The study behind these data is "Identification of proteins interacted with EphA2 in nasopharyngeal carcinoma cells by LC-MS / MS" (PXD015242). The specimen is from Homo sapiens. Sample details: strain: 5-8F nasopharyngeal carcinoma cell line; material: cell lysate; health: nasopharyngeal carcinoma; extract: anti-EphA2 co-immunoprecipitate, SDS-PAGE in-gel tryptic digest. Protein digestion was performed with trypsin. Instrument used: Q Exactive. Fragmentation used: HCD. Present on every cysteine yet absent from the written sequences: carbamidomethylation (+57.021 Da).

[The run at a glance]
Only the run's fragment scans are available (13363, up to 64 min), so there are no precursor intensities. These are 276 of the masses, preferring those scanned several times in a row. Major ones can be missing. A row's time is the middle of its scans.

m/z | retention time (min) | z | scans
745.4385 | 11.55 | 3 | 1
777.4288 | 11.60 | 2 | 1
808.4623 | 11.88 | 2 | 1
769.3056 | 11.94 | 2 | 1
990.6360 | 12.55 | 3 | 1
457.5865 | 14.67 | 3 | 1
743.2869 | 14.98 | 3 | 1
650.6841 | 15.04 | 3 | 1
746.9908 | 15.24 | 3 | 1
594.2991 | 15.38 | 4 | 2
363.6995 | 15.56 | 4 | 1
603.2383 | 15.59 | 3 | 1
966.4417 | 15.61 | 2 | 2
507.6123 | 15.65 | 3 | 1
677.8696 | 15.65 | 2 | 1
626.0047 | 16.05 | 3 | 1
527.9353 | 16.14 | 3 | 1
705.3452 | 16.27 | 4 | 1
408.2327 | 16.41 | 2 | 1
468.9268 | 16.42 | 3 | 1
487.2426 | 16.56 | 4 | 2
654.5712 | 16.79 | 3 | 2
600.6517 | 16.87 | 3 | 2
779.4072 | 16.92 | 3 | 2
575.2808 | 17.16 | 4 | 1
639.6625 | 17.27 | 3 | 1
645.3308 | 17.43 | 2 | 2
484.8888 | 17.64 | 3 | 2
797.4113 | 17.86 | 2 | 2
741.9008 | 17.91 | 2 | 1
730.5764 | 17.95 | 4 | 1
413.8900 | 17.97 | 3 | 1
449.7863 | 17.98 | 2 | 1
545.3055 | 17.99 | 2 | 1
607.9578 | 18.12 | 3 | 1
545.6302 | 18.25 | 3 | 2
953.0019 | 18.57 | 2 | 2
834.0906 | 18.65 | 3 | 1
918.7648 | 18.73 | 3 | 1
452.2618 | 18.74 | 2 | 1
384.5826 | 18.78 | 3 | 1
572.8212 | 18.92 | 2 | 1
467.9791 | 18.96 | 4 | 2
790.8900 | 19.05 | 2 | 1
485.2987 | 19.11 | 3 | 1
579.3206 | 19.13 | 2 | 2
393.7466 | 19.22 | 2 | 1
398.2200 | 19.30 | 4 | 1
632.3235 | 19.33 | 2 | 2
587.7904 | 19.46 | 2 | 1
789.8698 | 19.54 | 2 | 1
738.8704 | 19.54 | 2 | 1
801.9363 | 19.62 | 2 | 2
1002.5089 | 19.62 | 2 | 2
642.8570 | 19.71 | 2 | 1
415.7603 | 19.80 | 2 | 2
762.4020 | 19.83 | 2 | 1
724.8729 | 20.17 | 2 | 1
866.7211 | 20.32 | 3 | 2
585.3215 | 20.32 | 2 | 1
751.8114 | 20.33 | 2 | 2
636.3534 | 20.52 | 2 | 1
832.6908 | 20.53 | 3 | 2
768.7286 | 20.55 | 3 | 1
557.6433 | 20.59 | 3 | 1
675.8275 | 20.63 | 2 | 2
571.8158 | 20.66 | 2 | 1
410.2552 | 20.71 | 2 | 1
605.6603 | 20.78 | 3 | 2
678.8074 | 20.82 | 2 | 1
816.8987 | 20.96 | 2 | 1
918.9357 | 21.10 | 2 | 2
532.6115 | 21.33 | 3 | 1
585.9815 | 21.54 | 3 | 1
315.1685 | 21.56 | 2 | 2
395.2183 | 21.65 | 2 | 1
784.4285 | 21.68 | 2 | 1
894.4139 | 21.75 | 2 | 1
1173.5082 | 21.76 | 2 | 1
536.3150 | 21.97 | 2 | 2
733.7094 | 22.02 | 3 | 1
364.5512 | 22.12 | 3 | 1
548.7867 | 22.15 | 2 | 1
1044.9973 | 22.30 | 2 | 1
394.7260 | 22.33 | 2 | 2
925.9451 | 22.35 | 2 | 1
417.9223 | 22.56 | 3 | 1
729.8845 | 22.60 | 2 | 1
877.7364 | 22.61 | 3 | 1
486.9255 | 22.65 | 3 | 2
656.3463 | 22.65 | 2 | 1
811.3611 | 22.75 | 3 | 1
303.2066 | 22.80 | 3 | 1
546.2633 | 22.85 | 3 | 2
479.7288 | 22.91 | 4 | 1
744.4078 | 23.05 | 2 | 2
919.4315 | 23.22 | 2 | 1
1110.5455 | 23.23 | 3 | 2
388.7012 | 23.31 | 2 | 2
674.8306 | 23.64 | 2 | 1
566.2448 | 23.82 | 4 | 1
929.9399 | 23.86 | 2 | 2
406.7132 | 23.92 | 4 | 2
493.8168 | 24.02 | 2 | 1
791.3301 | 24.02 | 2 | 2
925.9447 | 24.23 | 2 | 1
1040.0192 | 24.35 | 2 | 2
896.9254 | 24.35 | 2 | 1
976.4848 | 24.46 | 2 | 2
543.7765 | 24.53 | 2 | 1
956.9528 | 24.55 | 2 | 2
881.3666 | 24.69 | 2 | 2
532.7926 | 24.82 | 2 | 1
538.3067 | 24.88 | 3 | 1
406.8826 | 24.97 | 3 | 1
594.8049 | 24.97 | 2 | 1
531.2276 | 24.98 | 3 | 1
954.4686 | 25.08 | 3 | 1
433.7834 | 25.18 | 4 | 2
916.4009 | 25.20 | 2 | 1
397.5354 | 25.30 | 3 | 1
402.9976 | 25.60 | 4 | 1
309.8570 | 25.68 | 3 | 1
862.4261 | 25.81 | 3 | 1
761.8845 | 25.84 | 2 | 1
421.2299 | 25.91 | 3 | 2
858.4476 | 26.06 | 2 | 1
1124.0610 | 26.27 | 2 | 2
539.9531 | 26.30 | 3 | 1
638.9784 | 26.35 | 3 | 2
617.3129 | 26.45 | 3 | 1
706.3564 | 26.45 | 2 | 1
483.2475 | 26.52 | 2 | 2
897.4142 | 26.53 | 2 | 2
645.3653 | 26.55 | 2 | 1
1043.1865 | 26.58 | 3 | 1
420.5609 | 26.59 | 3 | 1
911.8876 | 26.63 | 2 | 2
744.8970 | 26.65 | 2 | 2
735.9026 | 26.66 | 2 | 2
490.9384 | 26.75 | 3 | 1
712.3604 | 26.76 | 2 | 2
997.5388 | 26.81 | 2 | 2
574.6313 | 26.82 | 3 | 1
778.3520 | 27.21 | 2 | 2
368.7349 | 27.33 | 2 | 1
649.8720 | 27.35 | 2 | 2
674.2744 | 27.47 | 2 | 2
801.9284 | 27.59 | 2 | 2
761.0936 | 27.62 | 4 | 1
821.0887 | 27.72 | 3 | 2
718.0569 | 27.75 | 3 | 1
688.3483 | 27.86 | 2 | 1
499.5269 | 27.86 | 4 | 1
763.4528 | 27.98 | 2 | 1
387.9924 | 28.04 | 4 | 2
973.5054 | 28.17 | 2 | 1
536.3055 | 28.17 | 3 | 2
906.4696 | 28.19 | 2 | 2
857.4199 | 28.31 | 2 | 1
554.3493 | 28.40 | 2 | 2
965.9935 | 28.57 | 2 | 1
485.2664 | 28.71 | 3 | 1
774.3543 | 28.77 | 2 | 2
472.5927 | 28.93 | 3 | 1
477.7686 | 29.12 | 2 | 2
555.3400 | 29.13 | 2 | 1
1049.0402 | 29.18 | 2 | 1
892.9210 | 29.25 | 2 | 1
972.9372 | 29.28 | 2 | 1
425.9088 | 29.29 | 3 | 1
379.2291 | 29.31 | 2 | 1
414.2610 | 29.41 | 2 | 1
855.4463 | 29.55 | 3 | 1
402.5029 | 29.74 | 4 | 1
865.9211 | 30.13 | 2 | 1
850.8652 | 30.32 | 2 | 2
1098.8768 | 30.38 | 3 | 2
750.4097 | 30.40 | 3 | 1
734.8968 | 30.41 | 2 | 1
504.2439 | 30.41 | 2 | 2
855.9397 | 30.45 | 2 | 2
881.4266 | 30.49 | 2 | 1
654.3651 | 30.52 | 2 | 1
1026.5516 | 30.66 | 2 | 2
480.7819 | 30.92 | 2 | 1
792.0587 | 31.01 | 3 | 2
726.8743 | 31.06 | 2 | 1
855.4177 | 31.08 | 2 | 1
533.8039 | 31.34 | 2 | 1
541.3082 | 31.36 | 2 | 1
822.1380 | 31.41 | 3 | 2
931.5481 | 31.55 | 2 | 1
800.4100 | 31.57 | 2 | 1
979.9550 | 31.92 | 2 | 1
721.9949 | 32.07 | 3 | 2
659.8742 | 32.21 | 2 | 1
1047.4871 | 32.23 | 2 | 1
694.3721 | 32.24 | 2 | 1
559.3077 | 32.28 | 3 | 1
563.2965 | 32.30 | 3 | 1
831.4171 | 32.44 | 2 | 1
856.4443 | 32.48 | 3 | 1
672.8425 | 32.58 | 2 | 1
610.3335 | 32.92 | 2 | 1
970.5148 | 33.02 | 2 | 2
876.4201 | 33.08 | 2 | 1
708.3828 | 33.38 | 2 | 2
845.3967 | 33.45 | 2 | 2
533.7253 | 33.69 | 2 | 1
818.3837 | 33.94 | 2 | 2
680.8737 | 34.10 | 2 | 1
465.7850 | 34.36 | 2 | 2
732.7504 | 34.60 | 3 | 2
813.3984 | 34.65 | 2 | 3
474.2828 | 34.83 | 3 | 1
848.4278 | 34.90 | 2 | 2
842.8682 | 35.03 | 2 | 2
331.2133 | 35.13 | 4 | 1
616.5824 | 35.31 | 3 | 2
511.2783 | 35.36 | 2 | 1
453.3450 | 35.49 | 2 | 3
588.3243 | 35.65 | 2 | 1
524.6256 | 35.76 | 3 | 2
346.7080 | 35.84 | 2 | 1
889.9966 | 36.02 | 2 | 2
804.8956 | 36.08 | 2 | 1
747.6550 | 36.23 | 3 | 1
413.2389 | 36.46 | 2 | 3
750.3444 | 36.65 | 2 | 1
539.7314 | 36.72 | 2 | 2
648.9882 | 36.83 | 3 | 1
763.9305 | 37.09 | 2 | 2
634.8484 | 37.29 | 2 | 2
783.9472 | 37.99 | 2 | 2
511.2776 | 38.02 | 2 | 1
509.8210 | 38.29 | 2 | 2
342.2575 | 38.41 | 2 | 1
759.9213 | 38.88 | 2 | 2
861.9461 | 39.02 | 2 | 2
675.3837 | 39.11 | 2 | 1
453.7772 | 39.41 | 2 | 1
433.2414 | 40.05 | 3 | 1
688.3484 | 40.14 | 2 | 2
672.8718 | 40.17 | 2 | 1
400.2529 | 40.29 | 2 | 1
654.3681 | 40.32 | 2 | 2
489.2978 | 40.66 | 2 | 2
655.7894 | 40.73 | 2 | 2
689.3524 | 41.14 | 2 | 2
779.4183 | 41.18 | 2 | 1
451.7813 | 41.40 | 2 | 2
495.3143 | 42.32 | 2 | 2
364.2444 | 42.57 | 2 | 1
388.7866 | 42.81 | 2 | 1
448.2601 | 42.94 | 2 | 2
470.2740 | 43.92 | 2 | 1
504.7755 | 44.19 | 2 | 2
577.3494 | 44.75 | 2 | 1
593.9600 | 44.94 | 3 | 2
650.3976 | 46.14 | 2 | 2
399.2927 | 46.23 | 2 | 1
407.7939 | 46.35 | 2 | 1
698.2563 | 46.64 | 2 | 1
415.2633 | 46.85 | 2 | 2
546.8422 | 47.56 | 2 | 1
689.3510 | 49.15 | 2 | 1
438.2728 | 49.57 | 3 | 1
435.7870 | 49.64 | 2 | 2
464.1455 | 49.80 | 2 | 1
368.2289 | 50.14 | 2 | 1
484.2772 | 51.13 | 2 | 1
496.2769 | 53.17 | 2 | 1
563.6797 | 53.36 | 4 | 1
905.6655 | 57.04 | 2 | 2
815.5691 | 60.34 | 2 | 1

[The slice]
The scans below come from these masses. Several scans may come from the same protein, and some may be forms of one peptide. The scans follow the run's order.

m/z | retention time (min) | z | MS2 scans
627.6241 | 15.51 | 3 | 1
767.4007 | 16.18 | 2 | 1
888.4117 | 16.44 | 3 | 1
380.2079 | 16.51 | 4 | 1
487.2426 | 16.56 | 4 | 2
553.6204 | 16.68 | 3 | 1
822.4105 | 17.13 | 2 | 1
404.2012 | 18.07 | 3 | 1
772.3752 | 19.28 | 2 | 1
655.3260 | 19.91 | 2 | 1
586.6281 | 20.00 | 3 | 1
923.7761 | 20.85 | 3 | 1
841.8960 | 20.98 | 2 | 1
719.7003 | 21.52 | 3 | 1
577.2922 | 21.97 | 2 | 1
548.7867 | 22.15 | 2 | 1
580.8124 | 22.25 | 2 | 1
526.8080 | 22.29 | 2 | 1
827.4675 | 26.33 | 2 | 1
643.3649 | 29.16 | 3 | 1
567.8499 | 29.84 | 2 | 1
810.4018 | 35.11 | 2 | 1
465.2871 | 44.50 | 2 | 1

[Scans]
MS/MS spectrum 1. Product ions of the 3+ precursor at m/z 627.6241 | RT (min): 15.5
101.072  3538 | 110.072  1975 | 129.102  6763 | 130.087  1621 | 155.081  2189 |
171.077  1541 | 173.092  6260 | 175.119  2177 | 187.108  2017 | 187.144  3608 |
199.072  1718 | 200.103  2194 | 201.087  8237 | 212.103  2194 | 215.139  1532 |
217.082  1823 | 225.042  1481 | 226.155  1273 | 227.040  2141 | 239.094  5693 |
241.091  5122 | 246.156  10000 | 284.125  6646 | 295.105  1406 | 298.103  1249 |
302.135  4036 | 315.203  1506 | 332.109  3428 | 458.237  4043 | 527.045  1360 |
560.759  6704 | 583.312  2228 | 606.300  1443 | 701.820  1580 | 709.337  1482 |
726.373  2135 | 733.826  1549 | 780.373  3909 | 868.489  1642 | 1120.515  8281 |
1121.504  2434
Ions assigned:
mz,ion
175.119,y(1)
246.156,y(2)
458.237,y(4)
709.337,y(7)
780.373,y(8)
1120.515,y(11)
560.759,y(11)²⁺
733.826,y(15)²⁺
201.087,b(2)
302.135,b(3)
284.125,b(3)-H2O
173.092,a(2)
187.144,internal-TL-CO
200.103,internal-AGA
212.103,internal-PN
215.139,internal-TL
110.072,imm(H)
Plausible peptides:
1. AETLAGAM[+15.9949]PNEAGGHPDAR, 99%
Source protein: FH1/FH2 domain-containing protein 1 (FHOD1, Q9Y613)

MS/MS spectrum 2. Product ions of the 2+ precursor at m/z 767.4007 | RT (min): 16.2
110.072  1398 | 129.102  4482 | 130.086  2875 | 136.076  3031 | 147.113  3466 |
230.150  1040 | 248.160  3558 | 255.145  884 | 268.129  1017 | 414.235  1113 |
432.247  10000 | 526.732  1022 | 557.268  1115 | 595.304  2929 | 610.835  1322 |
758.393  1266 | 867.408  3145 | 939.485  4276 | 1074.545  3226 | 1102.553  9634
Ions assigned:
mz,ion
147.113,y(1)
248.160,y(2)
432.247,y(4)
595.304,y(5)
610.835,y(11)²⁺
557.268,b(5)
939.485,b(9)
1102.553,b(10)
129.102,y(1)-H2O
130.086,y(1)-NH3
230.150,y(2)-H2O
414.235,y(4)-H2O
758.393,parent-H2O²⁺
136.076,imm(Y)
Plausible peptides:
1. SPESRPSVVYPSTK, 90%
Source protein: Probable helicase with zinc finger domain (HELZ, P42694)

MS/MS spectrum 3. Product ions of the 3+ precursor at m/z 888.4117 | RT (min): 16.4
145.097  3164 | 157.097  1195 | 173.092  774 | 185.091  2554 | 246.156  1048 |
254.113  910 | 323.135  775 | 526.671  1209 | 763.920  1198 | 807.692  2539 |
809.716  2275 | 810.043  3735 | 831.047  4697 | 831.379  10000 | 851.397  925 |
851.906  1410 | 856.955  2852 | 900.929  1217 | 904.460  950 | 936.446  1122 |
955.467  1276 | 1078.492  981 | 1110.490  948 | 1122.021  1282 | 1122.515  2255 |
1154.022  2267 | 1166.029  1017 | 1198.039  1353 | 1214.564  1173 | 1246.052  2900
Ions assigned:
mz,ion
246.156,y(2)
851.397,y(16)²⁺
900.929,y(17)²⁺
936.446,y(18)²⁺
1110.490,y(21)²⁺
1154.022,y(22)²⁺
1246.052,y(24)²⁺
831.047,y(24)³⁺
173.092,b(2)
1122.021,y(22)-CH4SO²⁺
145.097,a(2)
831.379,y(24)³⁺ 13C
1122.515,y(22)-CH4SO²⁺ 13C
Plausible peptides:
1. TAPSSSCTAVASAASRPDSTHM[+15.9949]VEAR, 90%
Source protein: Death-inducer obliterator 1 (DIDO1, Q9BTC0)

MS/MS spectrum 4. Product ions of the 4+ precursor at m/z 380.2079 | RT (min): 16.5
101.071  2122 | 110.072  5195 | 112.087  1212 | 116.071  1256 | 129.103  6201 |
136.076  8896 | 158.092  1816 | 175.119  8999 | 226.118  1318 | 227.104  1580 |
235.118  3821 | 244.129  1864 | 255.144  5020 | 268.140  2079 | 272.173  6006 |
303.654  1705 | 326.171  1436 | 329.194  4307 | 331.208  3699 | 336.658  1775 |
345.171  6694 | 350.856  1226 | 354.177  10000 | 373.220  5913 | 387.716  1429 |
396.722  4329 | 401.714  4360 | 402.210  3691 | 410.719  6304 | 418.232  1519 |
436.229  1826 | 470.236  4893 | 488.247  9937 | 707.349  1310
Ions assigned:
mz,ion
175.119,y(1)
272.173,y(2)
373.220,y(3)
488.247,y(4)
244.129,b(2)
303.654,b(5)²⁺
707.349,b(6)
354.177,b(6)²⁺
410.719,b(7)²⁺
158.092,y(1)-NH3
255.144,y(2)-NH3
470.236,y(4)-H2O
226.118,b(2)-H2O
227.104,b(2)-NH3
345.171,b(6)-H2O²⁺
401.714,b(7)-H2O²⁺
402.210,b(7)-NH3²⁺
235.118,internal-PH
326.171,internal-PLD
101.071,imm(Q)
110.072,imm(H)
112.087,imm(R-NH3)
Plausible peptides:
1. KDPHQTLPLDTPR, 99%
Source protein: Pleckstrin homology domain-containing family A member 6 (PLEKHA6, Q9Y2H5)

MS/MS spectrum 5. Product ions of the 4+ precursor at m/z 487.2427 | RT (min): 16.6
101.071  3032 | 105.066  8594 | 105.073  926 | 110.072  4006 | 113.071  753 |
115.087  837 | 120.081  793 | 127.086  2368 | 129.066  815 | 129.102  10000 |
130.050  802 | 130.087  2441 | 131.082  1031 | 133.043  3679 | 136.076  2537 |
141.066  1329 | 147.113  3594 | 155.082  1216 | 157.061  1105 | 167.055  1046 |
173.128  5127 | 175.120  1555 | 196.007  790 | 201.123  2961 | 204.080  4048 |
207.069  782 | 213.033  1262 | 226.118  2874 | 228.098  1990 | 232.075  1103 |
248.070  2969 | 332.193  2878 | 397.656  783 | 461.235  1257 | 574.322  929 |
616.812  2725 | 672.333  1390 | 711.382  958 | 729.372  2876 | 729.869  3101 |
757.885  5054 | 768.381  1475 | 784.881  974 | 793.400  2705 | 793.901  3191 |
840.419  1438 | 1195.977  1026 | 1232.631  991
Ions assigned:
mz,ion
147.113,y(1)
332.193,y(3)
461.235,y(4)
574.322,y(5)
711.382,y(6)
840.419,y(7)
1232.631,y(10)
616.812,y(10)²⁺
729.372,y(12)²⁺
757.885,y(13)²⁺
793.400,y(14)²⁺
201.123,b(2)
129.102,y(1)-H2O
130.087,y(1)-NH3
672.333,y(11)-NH3²⁺
784.881,y(14)-NH3²⁺
173.128,a(2)
127.086,internal-GP-CO
129.066,internal-AG
155.082,internal-GP
204.080,internal-CA-CO
226.118,internal-PQ
232.075,internal-CA
248.070,internal-SC
101.071,imm(Q)
110.072,imm(H)
133.043,imm(C(cam))
136.076,imm(Y)
729.869,y(12)²⁺ 13C
793.901,y(14)²⁺ 13C
Plausible peptides:
1. ISCAGPQTYKEHLEGQK, 99%
Source protein: Zinc finger RNA-binding protein (ZFR, Q96KR1)

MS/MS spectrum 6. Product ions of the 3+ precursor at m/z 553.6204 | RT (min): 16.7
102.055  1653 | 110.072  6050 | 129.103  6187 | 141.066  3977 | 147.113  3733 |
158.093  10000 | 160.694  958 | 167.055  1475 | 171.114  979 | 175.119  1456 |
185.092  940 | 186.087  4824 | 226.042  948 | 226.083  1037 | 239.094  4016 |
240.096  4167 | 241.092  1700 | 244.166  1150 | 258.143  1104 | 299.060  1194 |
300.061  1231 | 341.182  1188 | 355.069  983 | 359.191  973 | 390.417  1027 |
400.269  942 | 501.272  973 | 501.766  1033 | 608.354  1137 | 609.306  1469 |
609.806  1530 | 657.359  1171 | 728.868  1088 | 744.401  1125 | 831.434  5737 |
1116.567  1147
Ions assigned:
mz,ion
147.113,y(1)
244.166,y(2)
400.269,y(3)
744.401,y(6)
831.434,y(7)
501.272,y(9)²⁺
186.087,b(2)
129.103,y(1)-H2O
728.868,y(14)-NH3²⁺
158.093,a(2)
258.143,internal-SGL
359.191,internal-SGLT
102.055,imm(E)
Plausible peptides:
1. NASGLTNGLSSQERPK, 99%
Source protein: Pleckstrin homology domain-containing family A member 6 (PLEKHA6, Q9Y2H5)

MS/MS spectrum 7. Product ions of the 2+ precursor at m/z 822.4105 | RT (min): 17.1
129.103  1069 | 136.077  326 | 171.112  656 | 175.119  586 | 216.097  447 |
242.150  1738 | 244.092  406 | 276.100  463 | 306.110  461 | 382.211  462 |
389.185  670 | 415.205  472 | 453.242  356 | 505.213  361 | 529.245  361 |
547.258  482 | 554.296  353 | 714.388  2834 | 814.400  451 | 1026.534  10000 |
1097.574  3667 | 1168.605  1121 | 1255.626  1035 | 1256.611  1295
Ions assigned:
mz,ion
175.119,y(1)
714.388,y(6)
1026.534,y(9)
1097.574,y(10)
1168.605,y(11)
1255.626,y(12)
171.112,b(2)
242.150,b(3)
389.185,b(4)
547.258,b(6)
529.245,b(6)-H2O
554.296,b(7)-CH4SO
216.097,internal-SQ
276.100,internal-GAM[+15.9949]
306.110,internal-AM[+15.9949]S
Plausible peptides:
1. LGAM[+15.9949]SAAPSQPNSQIR, 99%
Source protein: Death-inducer obliterator 1 (DIDO1, Q9BTC0)

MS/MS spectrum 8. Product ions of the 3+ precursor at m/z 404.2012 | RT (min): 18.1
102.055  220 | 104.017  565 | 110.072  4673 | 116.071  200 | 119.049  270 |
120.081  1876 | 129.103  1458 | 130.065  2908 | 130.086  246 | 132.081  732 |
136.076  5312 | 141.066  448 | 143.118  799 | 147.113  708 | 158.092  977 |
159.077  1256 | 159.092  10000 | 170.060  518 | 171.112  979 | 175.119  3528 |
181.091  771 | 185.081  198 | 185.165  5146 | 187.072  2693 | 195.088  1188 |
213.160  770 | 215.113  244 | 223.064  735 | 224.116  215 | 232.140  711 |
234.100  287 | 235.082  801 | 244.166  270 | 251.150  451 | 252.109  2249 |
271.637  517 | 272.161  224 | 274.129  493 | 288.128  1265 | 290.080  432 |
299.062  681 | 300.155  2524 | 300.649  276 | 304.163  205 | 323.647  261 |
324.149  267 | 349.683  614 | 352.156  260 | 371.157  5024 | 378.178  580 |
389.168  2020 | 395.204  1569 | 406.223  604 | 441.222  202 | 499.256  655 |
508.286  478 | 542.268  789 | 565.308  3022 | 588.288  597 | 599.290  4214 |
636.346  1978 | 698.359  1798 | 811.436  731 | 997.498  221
Ions assigned:
mz,ion
175.119,y(1)
232.140,y(2)
395.204,y(3)
508.286,y(4)
565.308,y(5)
636.346,y(6)
252.109,b(2)
389.168,b(3)
195.088,b(3)²⁺
288.128,b(4)²⁺
323.647,b(5)²⁺
352.156,b(6)²⁺
158.092,y(1)-NH3
215.113,y(2)-NH3
378.178,y(3)-NH3
234.100,b(2)-H2O
235.082,b(2)-NH3
371.157,b(3)-H2O
224.116,a(2)
143.118,internal-GL-CO
171.112,internal-GL
110.072,imm(H)
136.076,imm(Y)
159.092,imm(W)
Plausible peptides:
1. HNHWAGLYGR, 99%
Source protein: DNA (cytosine-5)-methyltransferase 1 (DNMT1, P26358)

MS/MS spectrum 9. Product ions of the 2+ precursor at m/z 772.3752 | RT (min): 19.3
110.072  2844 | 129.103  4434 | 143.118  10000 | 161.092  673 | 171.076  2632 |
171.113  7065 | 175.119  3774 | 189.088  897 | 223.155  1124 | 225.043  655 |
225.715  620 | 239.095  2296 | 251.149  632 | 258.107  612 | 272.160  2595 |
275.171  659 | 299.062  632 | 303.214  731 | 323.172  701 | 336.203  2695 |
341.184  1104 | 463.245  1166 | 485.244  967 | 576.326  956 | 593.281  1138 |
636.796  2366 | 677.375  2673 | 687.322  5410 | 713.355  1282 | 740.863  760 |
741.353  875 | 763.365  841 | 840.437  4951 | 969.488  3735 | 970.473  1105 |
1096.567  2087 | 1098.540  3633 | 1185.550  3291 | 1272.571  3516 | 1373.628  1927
Ions assigned:
mz,ion
175.119,y(1)
303.214,y(2)
463.245,y(3)
576.326,y(4)
677.375,y(5)
840.437,y(6)
969.488,y(7)
485.244,y(7)²⁺
1185.550,y(9)
593.281,y(9)²⁺
636.796,y(10)²⁺
1373.628,y(11)
687.322,y(11)²⁺
171.113,b(2)
272.160,b(3)
341.184,b(4)-H2O
143.118,a(2)
763.365,parent-H2O²⁺
161.092,internal-TS-CO
171.076,internal-TS-H2O
189.088,internal-TS
Plausible peptides:
1. GITSSEEYTLCKR, 99%
Source protein: Probable helicase with zinc finger domain (HELZ, P42694)

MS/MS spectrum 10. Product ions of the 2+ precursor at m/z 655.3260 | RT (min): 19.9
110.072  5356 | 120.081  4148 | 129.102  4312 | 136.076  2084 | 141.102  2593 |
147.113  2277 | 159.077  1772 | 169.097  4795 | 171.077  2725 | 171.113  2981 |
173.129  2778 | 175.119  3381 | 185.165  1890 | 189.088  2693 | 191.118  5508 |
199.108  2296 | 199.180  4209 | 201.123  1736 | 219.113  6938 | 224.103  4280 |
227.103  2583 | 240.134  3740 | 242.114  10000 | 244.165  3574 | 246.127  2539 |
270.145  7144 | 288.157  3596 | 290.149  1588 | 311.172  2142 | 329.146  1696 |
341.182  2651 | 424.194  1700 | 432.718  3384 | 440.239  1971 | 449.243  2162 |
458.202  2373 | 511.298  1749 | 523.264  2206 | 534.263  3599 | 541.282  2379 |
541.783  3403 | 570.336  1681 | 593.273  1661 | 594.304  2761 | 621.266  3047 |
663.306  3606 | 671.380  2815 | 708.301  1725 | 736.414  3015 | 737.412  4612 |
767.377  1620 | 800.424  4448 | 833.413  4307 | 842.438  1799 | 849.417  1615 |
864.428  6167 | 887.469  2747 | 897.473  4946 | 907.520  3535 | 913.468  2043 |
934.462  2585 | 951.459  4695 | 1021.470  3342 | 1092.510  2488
Ions assigned:
mz,ion
147.113,y(1)
244.165,y(2)
767.377,y(7)
864.428,y(8)
432.718,y(8)²⁺
951.459,y(9)
159.077,b(2)
129.102,y(1)-H2O
242.114,b(3)-H2O
341.182,b(4)-H2O
136.076,imm(Y)
Plausible peptides:
1. ASTVSPGGYM[+15.9949]VPK, 99%
Source protein: Transcription factor Gibbin (AHDC1, Q5TGY3)
Probably co-isolated: AFASTGLESGASGR (2+, m/z 655.82): y(1) 175.119, b(2) 219.113, b(3) 290.149, y(6) 534.263, y(7) 663.306, y(9) 833.413, y(10) 934.462

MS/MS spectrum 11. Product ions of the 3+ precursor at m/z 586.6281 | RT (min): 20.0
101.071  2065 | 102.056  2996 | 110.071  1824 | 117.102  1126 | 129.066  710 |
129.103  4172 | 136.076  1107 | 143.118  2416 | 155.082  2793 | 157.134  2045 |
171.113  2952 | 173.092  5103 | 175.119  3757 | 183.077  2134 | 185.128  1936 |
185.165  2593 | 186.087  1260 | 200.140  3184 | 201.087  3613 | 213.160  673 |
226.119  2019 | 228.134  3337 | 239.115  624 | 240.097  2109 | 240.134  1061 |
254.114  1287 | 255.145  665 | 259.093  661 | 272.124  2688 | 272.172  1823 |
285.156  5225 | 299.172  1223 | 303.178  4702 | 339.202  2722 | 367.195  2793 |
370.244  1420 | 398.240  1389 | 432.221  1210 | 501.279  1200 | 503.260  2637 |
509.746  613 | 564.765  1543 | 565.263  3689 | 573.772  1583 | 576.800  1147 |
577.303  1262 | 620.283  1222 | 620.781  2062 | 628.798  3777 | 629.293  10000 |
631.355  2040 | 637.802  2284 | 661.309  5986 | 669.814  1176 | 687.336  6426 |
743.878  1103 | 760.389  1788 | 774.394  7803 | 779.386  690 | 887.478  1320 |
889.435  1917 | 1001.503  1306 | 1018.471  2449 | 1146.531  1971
Ions assigned:
mz,ion
175.119,y(1)
303.178,y(2)
432.221,y(3)
503.260,y(4)
631.355,y(5)
760.389,y(6)
889.435,y(7)
1018.471,y(8)
509.746,y(8)²⁺
1146.531,y(9)
573.772,y(9)²⁺
637.802,y(10)²⁺
687.336,y(11)²⁺
743.878,y(12)²⁺
779.386,y(13)²⁺
201.087,b(2)
272.124,b(3)
564.765,y(9)-H2O²⁺
565.263,y(9)-NH3²⁺
628.798,y(10)-H2O²⁺
629.293,y(10)-NH3²⁺
183.077,b(2)-H2O
254.114,b(3)-H2O
367.195,b(4)-H2O
102.056,a(1)
173.092,a(2)
157.134,internal-AL-CO
185.128,internal-AL
185.165,internal-LV-CO
200.140,internal-KA
213.160,internal-LV
228.134,internal-VQ
259.093,internal-EE
101.071,imm(Q)
Plausible peptides:
1. EAALVQQEEEKAEQR, 99%
Source protein: Spliceosome associated factor 3, U4/U6 recycling protein (SART3, Q15020)

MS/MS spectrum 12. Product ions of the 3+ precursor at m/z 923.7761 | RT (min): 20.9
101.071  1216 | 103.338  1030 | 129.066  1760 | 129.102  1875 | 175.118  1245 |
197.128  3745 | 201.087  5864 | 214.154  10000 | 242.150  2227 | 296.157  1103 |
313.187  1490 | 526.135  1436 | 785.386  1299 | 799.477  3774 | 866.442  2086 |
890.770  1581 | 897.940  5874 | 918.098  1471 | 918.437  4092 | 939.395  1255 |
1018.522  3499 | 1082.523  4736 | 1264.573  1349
Ions assigned:
mz,ion
175.118,y(1)
1082.523,y(10)
785.386,y(16)²⁺
897.940,y(18)²⁺
1264.573,y(26)²⁺
242.150,b(2)
313.187,b(3)
1018.522,y(10)-CH4SO
296.157,b(3)-NH3
101.071,a(1)
214.154,a(2)
918.098,parent-NH3³⁺
129.066,internal-AG
201.087,internal-AE
918.437,parent-NH3³⁺ 13C
Plausible peptides:
1. QIAESANSSSPQSSAGGKPAM[+15.9949]SYASALR, 60%
Source protein: Probable helicase with zinc finger domain (HELZ, P42694), if the peptide is right

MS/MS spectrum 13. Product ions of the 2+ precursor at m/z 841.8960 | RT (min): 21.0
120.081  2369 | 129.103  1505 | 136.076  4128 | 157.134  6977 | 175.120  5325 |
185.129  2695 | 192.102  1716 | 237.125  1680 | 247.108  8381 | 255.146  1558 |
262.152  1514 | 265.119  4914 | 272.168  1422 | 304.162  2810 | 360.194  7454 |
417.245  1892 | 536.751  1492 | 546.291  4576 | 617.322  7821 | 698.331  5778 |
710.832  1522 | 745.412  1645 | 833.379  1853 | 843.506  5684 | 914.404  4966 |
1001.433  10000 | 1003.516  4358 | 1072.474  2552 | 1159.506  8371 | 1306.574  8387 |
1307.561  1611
Ions assigned: no assignments
Plausible peptides: not identified

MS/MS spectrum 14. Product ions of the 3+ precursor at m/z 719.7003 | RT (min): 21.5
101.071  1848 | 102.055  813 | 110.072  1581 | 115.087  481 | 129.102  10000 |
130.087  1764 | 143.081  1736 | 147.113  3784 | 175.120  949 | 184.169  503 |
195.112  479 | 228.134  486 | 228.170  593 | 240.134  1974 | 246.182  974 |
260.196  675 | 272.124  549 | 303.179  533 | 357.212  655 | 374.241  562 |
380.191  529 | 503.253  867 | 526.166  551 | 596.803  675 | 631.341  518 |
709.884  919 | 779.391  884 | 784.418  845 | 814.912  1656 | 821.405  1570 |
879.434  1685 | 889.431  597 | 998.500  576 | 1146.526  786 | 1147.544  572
Against scan 11, the neutral mass is about 399.22 Da heavier. Shared peaks include that scan's y(1), y(2), y(4), y(5), y(7), y(9) and y(13)²⁺.
Ions assigned:
mz,ion
175.120,y(1)
303.179,y(2)
503.253,y(4)
631.341,y(5)
889.431,y(7)
1146.526,y(9)
779.391,y(13)²⁺
814.912,y(14)²⁺
879.434,y(15)²⁺
143.081,b(2)
272.124,b(3)
784.418,b(8)
115.087,a(2)
101.071,imm(Q)
102.055,imm(E)
Plausible peptides:
1. AAEKEAALVQQEEEKAEQR, 99%
Source protein: Spliceosome associated factor 3, U4/U6 recycling protein (SART3, Q15020)

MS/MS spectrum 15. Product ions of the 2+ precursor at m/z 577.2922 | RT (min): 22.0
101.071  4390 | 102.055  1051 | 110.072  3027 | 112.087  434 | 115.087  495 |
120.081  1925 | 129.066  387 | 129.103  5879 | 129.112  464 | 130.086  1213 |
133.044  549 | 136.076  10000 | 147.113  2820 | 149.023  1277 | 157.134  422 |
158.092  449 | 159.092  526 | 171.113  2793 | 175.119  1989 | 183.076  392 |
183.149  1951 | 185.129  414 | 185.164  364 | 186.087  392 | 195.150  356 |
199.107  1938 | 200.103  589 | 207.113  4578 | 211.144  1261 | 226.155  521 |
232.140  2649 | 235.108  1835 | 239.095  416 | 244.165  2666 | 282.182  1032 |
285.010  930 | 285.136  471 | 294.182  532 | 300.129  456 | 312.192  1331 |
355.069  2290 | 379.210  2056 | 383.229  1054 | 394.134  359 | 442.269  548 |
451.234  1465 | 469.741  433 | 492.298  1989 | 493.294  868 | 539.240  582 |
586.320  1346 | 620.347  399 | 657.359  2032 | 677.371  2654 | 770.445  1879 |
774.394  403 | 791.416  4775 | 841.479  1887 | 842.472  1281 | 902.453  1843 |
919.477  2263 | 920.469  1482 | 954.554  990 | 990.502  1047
Ions assigned:
mz,ion
175.119,y(1)
232.140,y(2)
379.210,y(3)
492.298,y(4)
620.347,y(5)
677.371,y(6)
791.416,y(7)
919.477,y(8)
990.502,y(9)
235.108,b(2)
158.092,y(1)-NH3
774.394,y(7)-NH3
902.453,y(8)-NH3
207.113,a(2)
186.087,internal-GQ
200.103,internal-AQ
300.129,internal-QNG
101.071,imm(Q)
112.087,imm(R-NH3)
120.081,imm(F)
136.076,imm(Y)
Plausible peptides:
1. YAQNGQLFGR, 99%
Source protein: Probable helicase with zinc finger domain (HELZ, P42694)
Probably co-isolated: TPLALAGSPTPK (2+, m/z 576.84): y(1) 147.113, b(2) 199.107, y(2) 244.165, b(3) 312.192, b(4) 383.229, y(4) 442.269, y(6) 586.320, y(7) 657.359, y(8) 770.445, y(9) 841.479

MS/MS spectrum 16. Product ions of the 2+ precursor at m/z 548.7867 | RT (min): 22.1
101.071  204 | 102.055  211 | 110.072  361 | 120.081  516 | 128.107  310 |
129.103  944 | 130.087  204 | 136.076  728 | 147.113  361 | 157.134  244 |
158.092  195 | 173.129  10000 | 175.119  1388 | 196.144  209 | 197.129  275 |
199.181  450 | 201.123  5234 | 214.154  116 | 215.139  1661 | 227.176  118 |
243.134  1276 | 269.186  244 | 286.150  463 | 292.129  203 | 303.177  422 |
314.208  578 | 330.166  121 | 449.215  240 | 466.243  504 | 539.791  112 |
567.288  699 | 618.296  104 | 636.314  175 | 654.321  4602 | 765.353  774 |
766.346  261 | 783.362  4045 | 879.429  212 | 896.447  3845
Ions assigned:
mz,ion
175.119,y(1)
303.177,y(2)
466.243,y(3)
567.288,y(4)
654.321,y(5)
783.362,y(6)
896.447,y(7)
201.123,b(2)
314.208,b(3)
158.092,y(1)-NH3
286.150,y(2)-NH3
449.215,y(3)-NH3
636.314,y(5)-H2O
765.353,y(6)-H2O
173.129,a(2)
199.181,internal-LL-CO
215.139,internal-LE-CO
227.176,internal-LL
243.134,internal-LE
292.129,internal-YQ
330.166,internal-LES
101.071,imm(Q)
102.055,imm(E)
136.076,imm(Y)
Plausible peptides:
1. SLLESTYQR, 99%
Source protein: Paired amphipathic helix protein Sin3a (SIN3A, Q96ST3)

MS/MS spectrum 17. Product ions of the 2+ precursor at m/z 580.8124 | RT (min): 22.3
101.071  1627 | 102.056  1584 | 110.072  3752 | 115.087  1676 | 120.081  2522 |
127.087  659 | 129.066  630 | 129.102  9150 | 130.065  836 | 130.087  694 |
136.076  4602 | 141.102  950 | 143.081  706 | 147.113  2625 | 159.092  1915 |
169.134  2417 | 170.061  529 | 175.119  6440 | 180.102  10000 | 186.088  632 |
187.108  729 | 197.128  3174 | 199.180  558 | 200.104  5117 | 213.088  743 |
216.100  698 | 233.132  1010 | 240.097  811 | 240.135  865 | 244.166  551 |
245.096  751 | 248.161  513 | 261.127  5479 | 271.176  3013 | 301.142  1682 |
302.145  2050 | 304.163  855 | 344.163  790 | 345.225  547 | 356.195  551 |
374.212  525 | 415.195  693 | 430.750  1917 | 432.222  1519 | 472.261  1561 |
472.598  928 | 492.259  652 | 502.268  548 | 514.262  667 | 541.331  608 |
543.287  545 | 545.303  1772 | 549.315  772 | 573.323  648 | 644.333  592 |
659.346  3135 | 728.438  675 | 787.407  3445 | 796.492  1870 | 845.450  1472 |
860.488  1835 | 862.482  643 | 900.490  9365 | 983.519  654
Ions assigned:
mz,ion
175.119,y(1)
304.163,y(2)
432.222,y(3)
545.303,y(4)
659.346,y(5)
787.407,y(6)
900.490,y(7)
261.127,b(2)
374.212,b(3)
502.268,b(4)
415.195,y(3)-NH3
197.128,b(2)-CH4SO
356.195,b(3)-H2O
233.132,a(2)
101.071,imm(Q)
102.056,imm(E)
Plausible peptides:
1. IM[+15.9949]LQNLQER, 99%
Source protein: MAP7 domain-containing protein 3 (MAP7D3, Q8IWC1)

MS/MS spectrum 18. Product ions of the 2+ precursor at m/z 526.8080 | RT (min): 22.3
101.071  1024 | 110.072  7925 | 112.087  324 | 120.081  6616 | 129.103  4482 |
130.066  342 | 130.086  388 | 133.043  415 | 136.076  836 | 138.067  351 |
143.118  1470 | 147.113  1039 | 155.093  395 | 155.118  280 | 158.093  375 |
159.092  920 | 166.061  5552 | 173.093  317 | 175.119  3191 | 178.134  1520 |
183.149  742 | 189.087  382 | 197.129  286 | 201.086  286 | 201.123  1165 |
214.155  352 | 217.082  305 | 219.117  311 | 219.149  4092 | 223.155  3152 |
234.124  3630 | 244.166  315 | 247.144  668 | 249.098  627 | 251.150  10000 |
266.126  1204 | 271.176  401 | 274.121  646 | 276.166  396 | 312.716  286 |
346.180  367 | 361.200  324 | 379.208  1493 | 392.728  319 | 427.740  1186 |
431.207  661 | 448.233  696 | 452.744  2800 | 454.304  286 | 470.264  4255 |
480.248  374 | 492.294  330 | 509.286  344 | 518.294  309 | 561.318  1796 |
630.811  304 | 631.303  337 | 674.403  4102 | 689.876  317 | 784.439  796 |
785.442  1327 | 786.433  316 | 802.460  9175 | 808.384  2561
Ions assigned:
mz,ion
175.119,y(1)
448.233,y(3)
561.318,y(4)
674.403,y(5)
802.460,y(6)
470.264,y(7)²⁺
251.150,b(2)
379.208,b(3)
492.294,b(4)
158.093,y(1)-NH3
271.176,y(2)-NH3
431.207,y(3)-NH3
785.442,y(6)-NH3
361.200,b(3)-H2O
223.155,a(2)
518.294,parent-NH3²⁺
266.126,internal-HQ
274.121,internal-LC
101.071,imm(Q)
110.072,imm(H)
112.087,imm(R-NH3)
133.043,imm(C(cam))
Plausible peptides:
1. LHQILCLR, 99%
Source protein: Paired amphipathic helix protein Sin3a (SIN3A, Q96ST3)

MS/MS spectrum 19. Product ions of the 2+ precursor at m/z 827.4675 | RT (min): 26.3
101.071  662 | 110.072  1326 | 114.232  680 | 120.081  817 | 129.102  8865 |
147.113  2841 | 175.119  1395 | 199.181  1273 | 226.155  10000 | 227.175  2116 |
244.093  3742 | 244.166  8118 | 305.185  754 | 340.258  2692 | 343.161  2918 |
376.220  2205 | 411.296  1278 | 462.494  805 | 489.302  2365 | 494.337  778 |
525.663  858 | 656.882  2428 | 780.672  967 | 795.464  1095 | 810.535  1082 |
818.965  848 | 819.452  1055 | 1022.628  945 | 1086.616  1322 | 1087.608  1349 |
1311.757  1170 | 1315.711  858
Ions assigned:
mz,ion
147.113,y(1)
244.166,y(2)
1086.616,y(10)
1311.757,y(12)
244.093,b(2)
343.161,b(3)
129.102,y(1)-H2O
226.155,y(2)-H2O
1022.628,y(10)-CH4SO
101.071,a(1)
795.464,parent-CH4SO²⁺
Plausible peptides:
1. QDVPKPVLTSVM[+15.9949]VPK, 90%
Source protein: Death-inducer obliterator 1 (DIDO1, Q9BTC0)

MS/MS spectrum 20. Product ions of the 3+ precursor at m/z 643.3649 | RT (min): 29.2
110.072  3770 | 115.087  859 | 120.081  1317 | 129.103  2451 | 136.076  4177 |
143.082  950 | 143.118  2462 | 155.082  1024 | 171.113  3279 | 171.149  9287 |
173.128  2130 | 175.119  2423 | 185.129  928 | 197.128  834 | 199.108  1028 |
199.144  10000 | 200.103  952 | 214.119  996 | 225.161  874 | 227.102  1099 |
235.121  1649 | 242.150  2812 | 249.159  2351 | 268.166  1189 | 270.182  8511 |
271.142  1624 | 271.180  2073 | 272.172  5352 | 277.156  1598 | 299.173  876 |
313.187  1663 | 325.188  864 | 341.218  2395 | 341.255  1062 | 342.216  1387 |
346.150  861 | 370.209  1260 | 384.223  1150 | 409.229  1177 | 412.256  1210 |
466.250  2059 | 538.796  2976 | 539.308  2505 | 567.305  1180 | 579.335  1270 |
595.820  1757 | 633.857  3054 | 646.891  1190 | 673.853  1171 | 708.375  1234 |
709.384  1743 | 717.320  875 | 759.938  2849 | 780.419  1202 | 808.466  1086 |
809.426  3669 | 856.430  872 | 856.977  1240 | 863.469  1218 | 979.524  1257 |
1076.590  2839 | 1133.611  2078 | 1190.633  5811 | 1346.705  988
Ions assigned:
mz,ion
175.119,y(1)
272.172,y(2)
409.229,y(3)
466.250,y(4)
579.335,y(5)
708.375,y(6)
809.426,y(7)
979.524,y(9)
1076.590,y(10)
538.796,y(10)²⁺
1133.611,y(11)
567.305,y(11)²⁺
1190.633,y(12)
595.820,y(12)²⁺
1346.705,y(14)
673.853,y(14)²⁺
709.384,y(15)²⁺
780.419,y(17)²⁺
199.144,b(2)
270.182,b(3)
171.149,a(2)
115.087,internal-AA-CO
143.082,internal-AA
143.118,internal-VA-CO
155.082,internal-GP
171.113,internal-VA
200.103,internal-AAG
214.119,internal-AAA
235.121,internal-HP
242.150,internal-AVA
268.166,internal-PGL
271.142,internal-AAAG
299.173,internal-AAGV
313.187,internal-AVAA
325.188,internal-GPGL
341.218,internal-VAVA
110.072,imm(H)
Plausible peptides:
1. VVAVAAAGVGGPGLTELGHPR, 99%
Source protein: Transcription factor Gibbin (AHDC1, Q5TGY3)

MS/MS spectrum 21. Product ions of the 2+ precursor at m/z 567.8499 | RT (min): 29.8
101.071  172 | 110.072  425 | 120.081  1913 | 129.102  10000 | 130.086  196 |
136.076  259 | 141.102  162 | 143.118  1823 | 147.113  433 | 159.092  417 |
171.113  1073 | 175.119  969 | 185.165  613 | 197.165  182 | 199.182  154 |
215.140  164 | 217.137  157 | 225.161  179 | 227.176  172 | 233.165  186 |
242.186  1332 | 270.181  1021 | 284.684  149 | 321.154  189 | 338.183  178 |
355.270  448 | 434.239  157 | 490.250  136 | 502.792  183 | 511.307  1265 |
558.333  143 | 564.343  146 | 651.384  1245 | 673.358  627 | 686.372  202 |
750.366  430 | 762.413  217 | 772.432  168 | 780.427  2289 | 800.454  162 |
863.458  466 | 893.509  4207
Ions assigned:
mz,ion
175.119,y(1)
338.183,y(2)
651.384,y(5)
780.427,y(6)
893.509,y(7)
511.307,y(8)²⁺
242.186,b(2)
355.270,b(3)
321.154,y(2)-NH3
434.239,y(3)-NH3
762.413,y(6)-H2O
502.792,y(8)-NH3²⁺
225.161,b(2)-NH3
136.076,imm(Y)
Plausible peptides:
1. IKIESLLYR, 99%
Source protein: Probable helicase with zinc finger domain (HELZ, P42694)
Probably co-isolated: GIVILM[+15.9949]VDEK (2+, m/z 566.82): y(1) 147.113, b(2) 171.113, b(3) 270.181, y(4) 490.250, y(6) 750.366, y(7) 863.458

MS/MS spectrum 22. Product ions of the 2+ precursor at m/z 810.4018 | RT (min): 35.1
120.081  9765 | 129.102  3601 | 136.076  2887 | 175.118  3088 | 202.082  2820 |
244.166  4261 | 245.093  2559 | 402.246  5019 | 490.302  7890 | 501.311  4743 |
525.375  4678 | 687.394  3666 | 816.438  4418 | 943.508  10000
Ions assigned:
mz,ion
175.118,y(1)
402.246,y(3)
501.311,y(4)
687.394,y(5)
943.508,y(7)
Plausible peptides:
1. SSM[+15.9949]NQLQQWVNLR, 90%
Source protein: Pleckstrin homology domain-containing family A member 6 (PLEKHA6, Q9Y2H5)

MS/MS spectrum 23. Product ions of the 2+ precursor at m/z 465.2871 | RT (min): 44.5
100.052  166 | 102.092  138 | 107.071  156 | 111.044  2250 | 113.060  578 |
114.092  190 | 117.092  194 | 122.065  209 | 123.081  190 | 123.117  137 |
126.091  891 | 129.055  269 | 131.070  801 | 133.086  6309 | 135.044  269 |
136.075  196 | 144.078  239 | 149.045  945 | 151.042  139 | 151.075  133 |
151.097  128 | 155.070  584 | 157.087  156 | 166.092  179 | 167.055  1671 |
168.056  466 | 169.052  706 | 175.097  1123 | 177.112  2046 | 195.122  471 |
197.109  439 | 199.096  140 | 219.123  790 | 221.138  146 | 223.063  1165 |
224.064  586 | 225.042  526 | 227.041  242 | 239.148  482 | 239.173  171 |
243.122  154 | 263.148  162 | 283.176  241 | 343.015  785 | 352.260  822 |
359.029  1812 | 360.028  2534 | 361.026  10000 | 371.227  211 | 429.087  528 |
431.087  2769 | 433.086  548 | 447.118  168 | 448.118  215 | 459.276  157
Ions assigned: no assignments
Plausible peptides: no reliable match

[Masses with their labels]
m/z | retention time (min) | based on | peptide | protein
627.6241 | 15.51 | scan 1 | AETLAGAM[+15.9949]PNEAGGHPDAR | FHOD1
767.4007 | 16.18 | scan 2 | SPESRPSVVYPSTK | HELZ
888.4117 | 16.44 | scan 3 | TAPSSSCTAVASAASRPDSTHM[+15.9949]VEAR | DIDO1
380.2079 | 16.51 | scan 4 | KDPHQTLPLDTPR | PLEKHA6
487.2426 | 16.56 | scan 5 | ISCAGPQTYKEHLEGQK | ZFR
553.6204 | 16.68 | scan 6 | NASGLTNGLSSQERPK | PLEKHA6
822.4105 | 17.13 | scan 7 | LGAM[+15.9949]SAAPSQPNSQIR | DIDO1
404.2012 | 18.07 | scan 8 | HNHWAGLYGR | DNMT1
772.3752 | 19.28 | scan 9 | GITSSEEYTLCKR | HELZ
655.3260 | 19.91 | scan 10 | ASTVSPGGYM[+15.9949]VPK | AHDC1
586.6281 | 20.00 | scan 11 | EAALVQQEEEKAEQR | SART3
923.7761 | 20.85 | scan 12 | QIAESANSSSPQSSAGGKPAM[+15.9949]SYASALR (uncertain) | HELZ, if the peptide is right
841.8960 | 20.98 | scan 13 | unassigned | -
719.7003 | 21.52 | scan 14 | AAEKEAALVQQEEEKAEQR | SART3
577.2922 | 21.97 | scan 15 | YAQNGQLFGR | HELZ
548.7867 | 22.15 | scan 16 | SLLESTYQR | SIN3A
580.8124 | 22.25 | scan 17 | IM[+15.9949]LQNLQER | MAP7D3
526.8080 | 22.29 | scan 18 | LHQILCLR | SIN3A
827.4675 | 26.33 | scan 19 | QDVPKPVLTSVM[+15.9949]VPK | DIDO1
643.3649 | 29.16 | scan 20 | VVAVAAAGVGGPGLTELGHPR | AHDC1
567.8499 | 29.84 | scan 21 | IKIESLLYR | HELZ
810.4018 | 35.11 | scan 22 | SSM[+15.9949]NQLQQWVNLR | PLEKHA6
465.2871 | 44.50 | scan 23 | unassigned | -

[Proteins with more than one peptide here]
- Scans 2, 9, 15 and 21: 4 peptides of Probable helicase with zinc finger domain (HELZ, P42694). These scans cover residues 55-63, 174-186, 501-510 and 1317-1330 of its 1942 residues. Scan 12 may belong here too.
- Scans 3, 7 and 19: 3 peptides of Death-inducer obliterator 1 (DIDO1, Q9BTC0). These scans cover residues 656-671 and 970-1010 of its 2240 residues.
- Scans 4, 6 and 22: 3 peptides of Pleckstrin homology domain-containing family A member 6 (PLEKHA6, Q9Y2H5). These scans cover residues 313-325, 734-746 and 792-807 of its 1048 residues.
- Scans 10 and 20: 2 peptides of Transcription factor Gibbin (AHDC1, Q5TGY3). These scans cover residues 704-724 and 1060-1072 of its 1603 residues.
- Scans 11 and 14: 2 peptides of Spliceosome associated factor 3, U4/U6 recycling protein (SART3, Q15020). These scans cover residues 583-601 of its 963 residues.
- Scans 16 and 18: 2 peptides of Paired amphipathic helix protein Sin3a (SIN3A, Q96ST3). These scans cover residues 898-905 and 1044-1052 of its 1273 residues.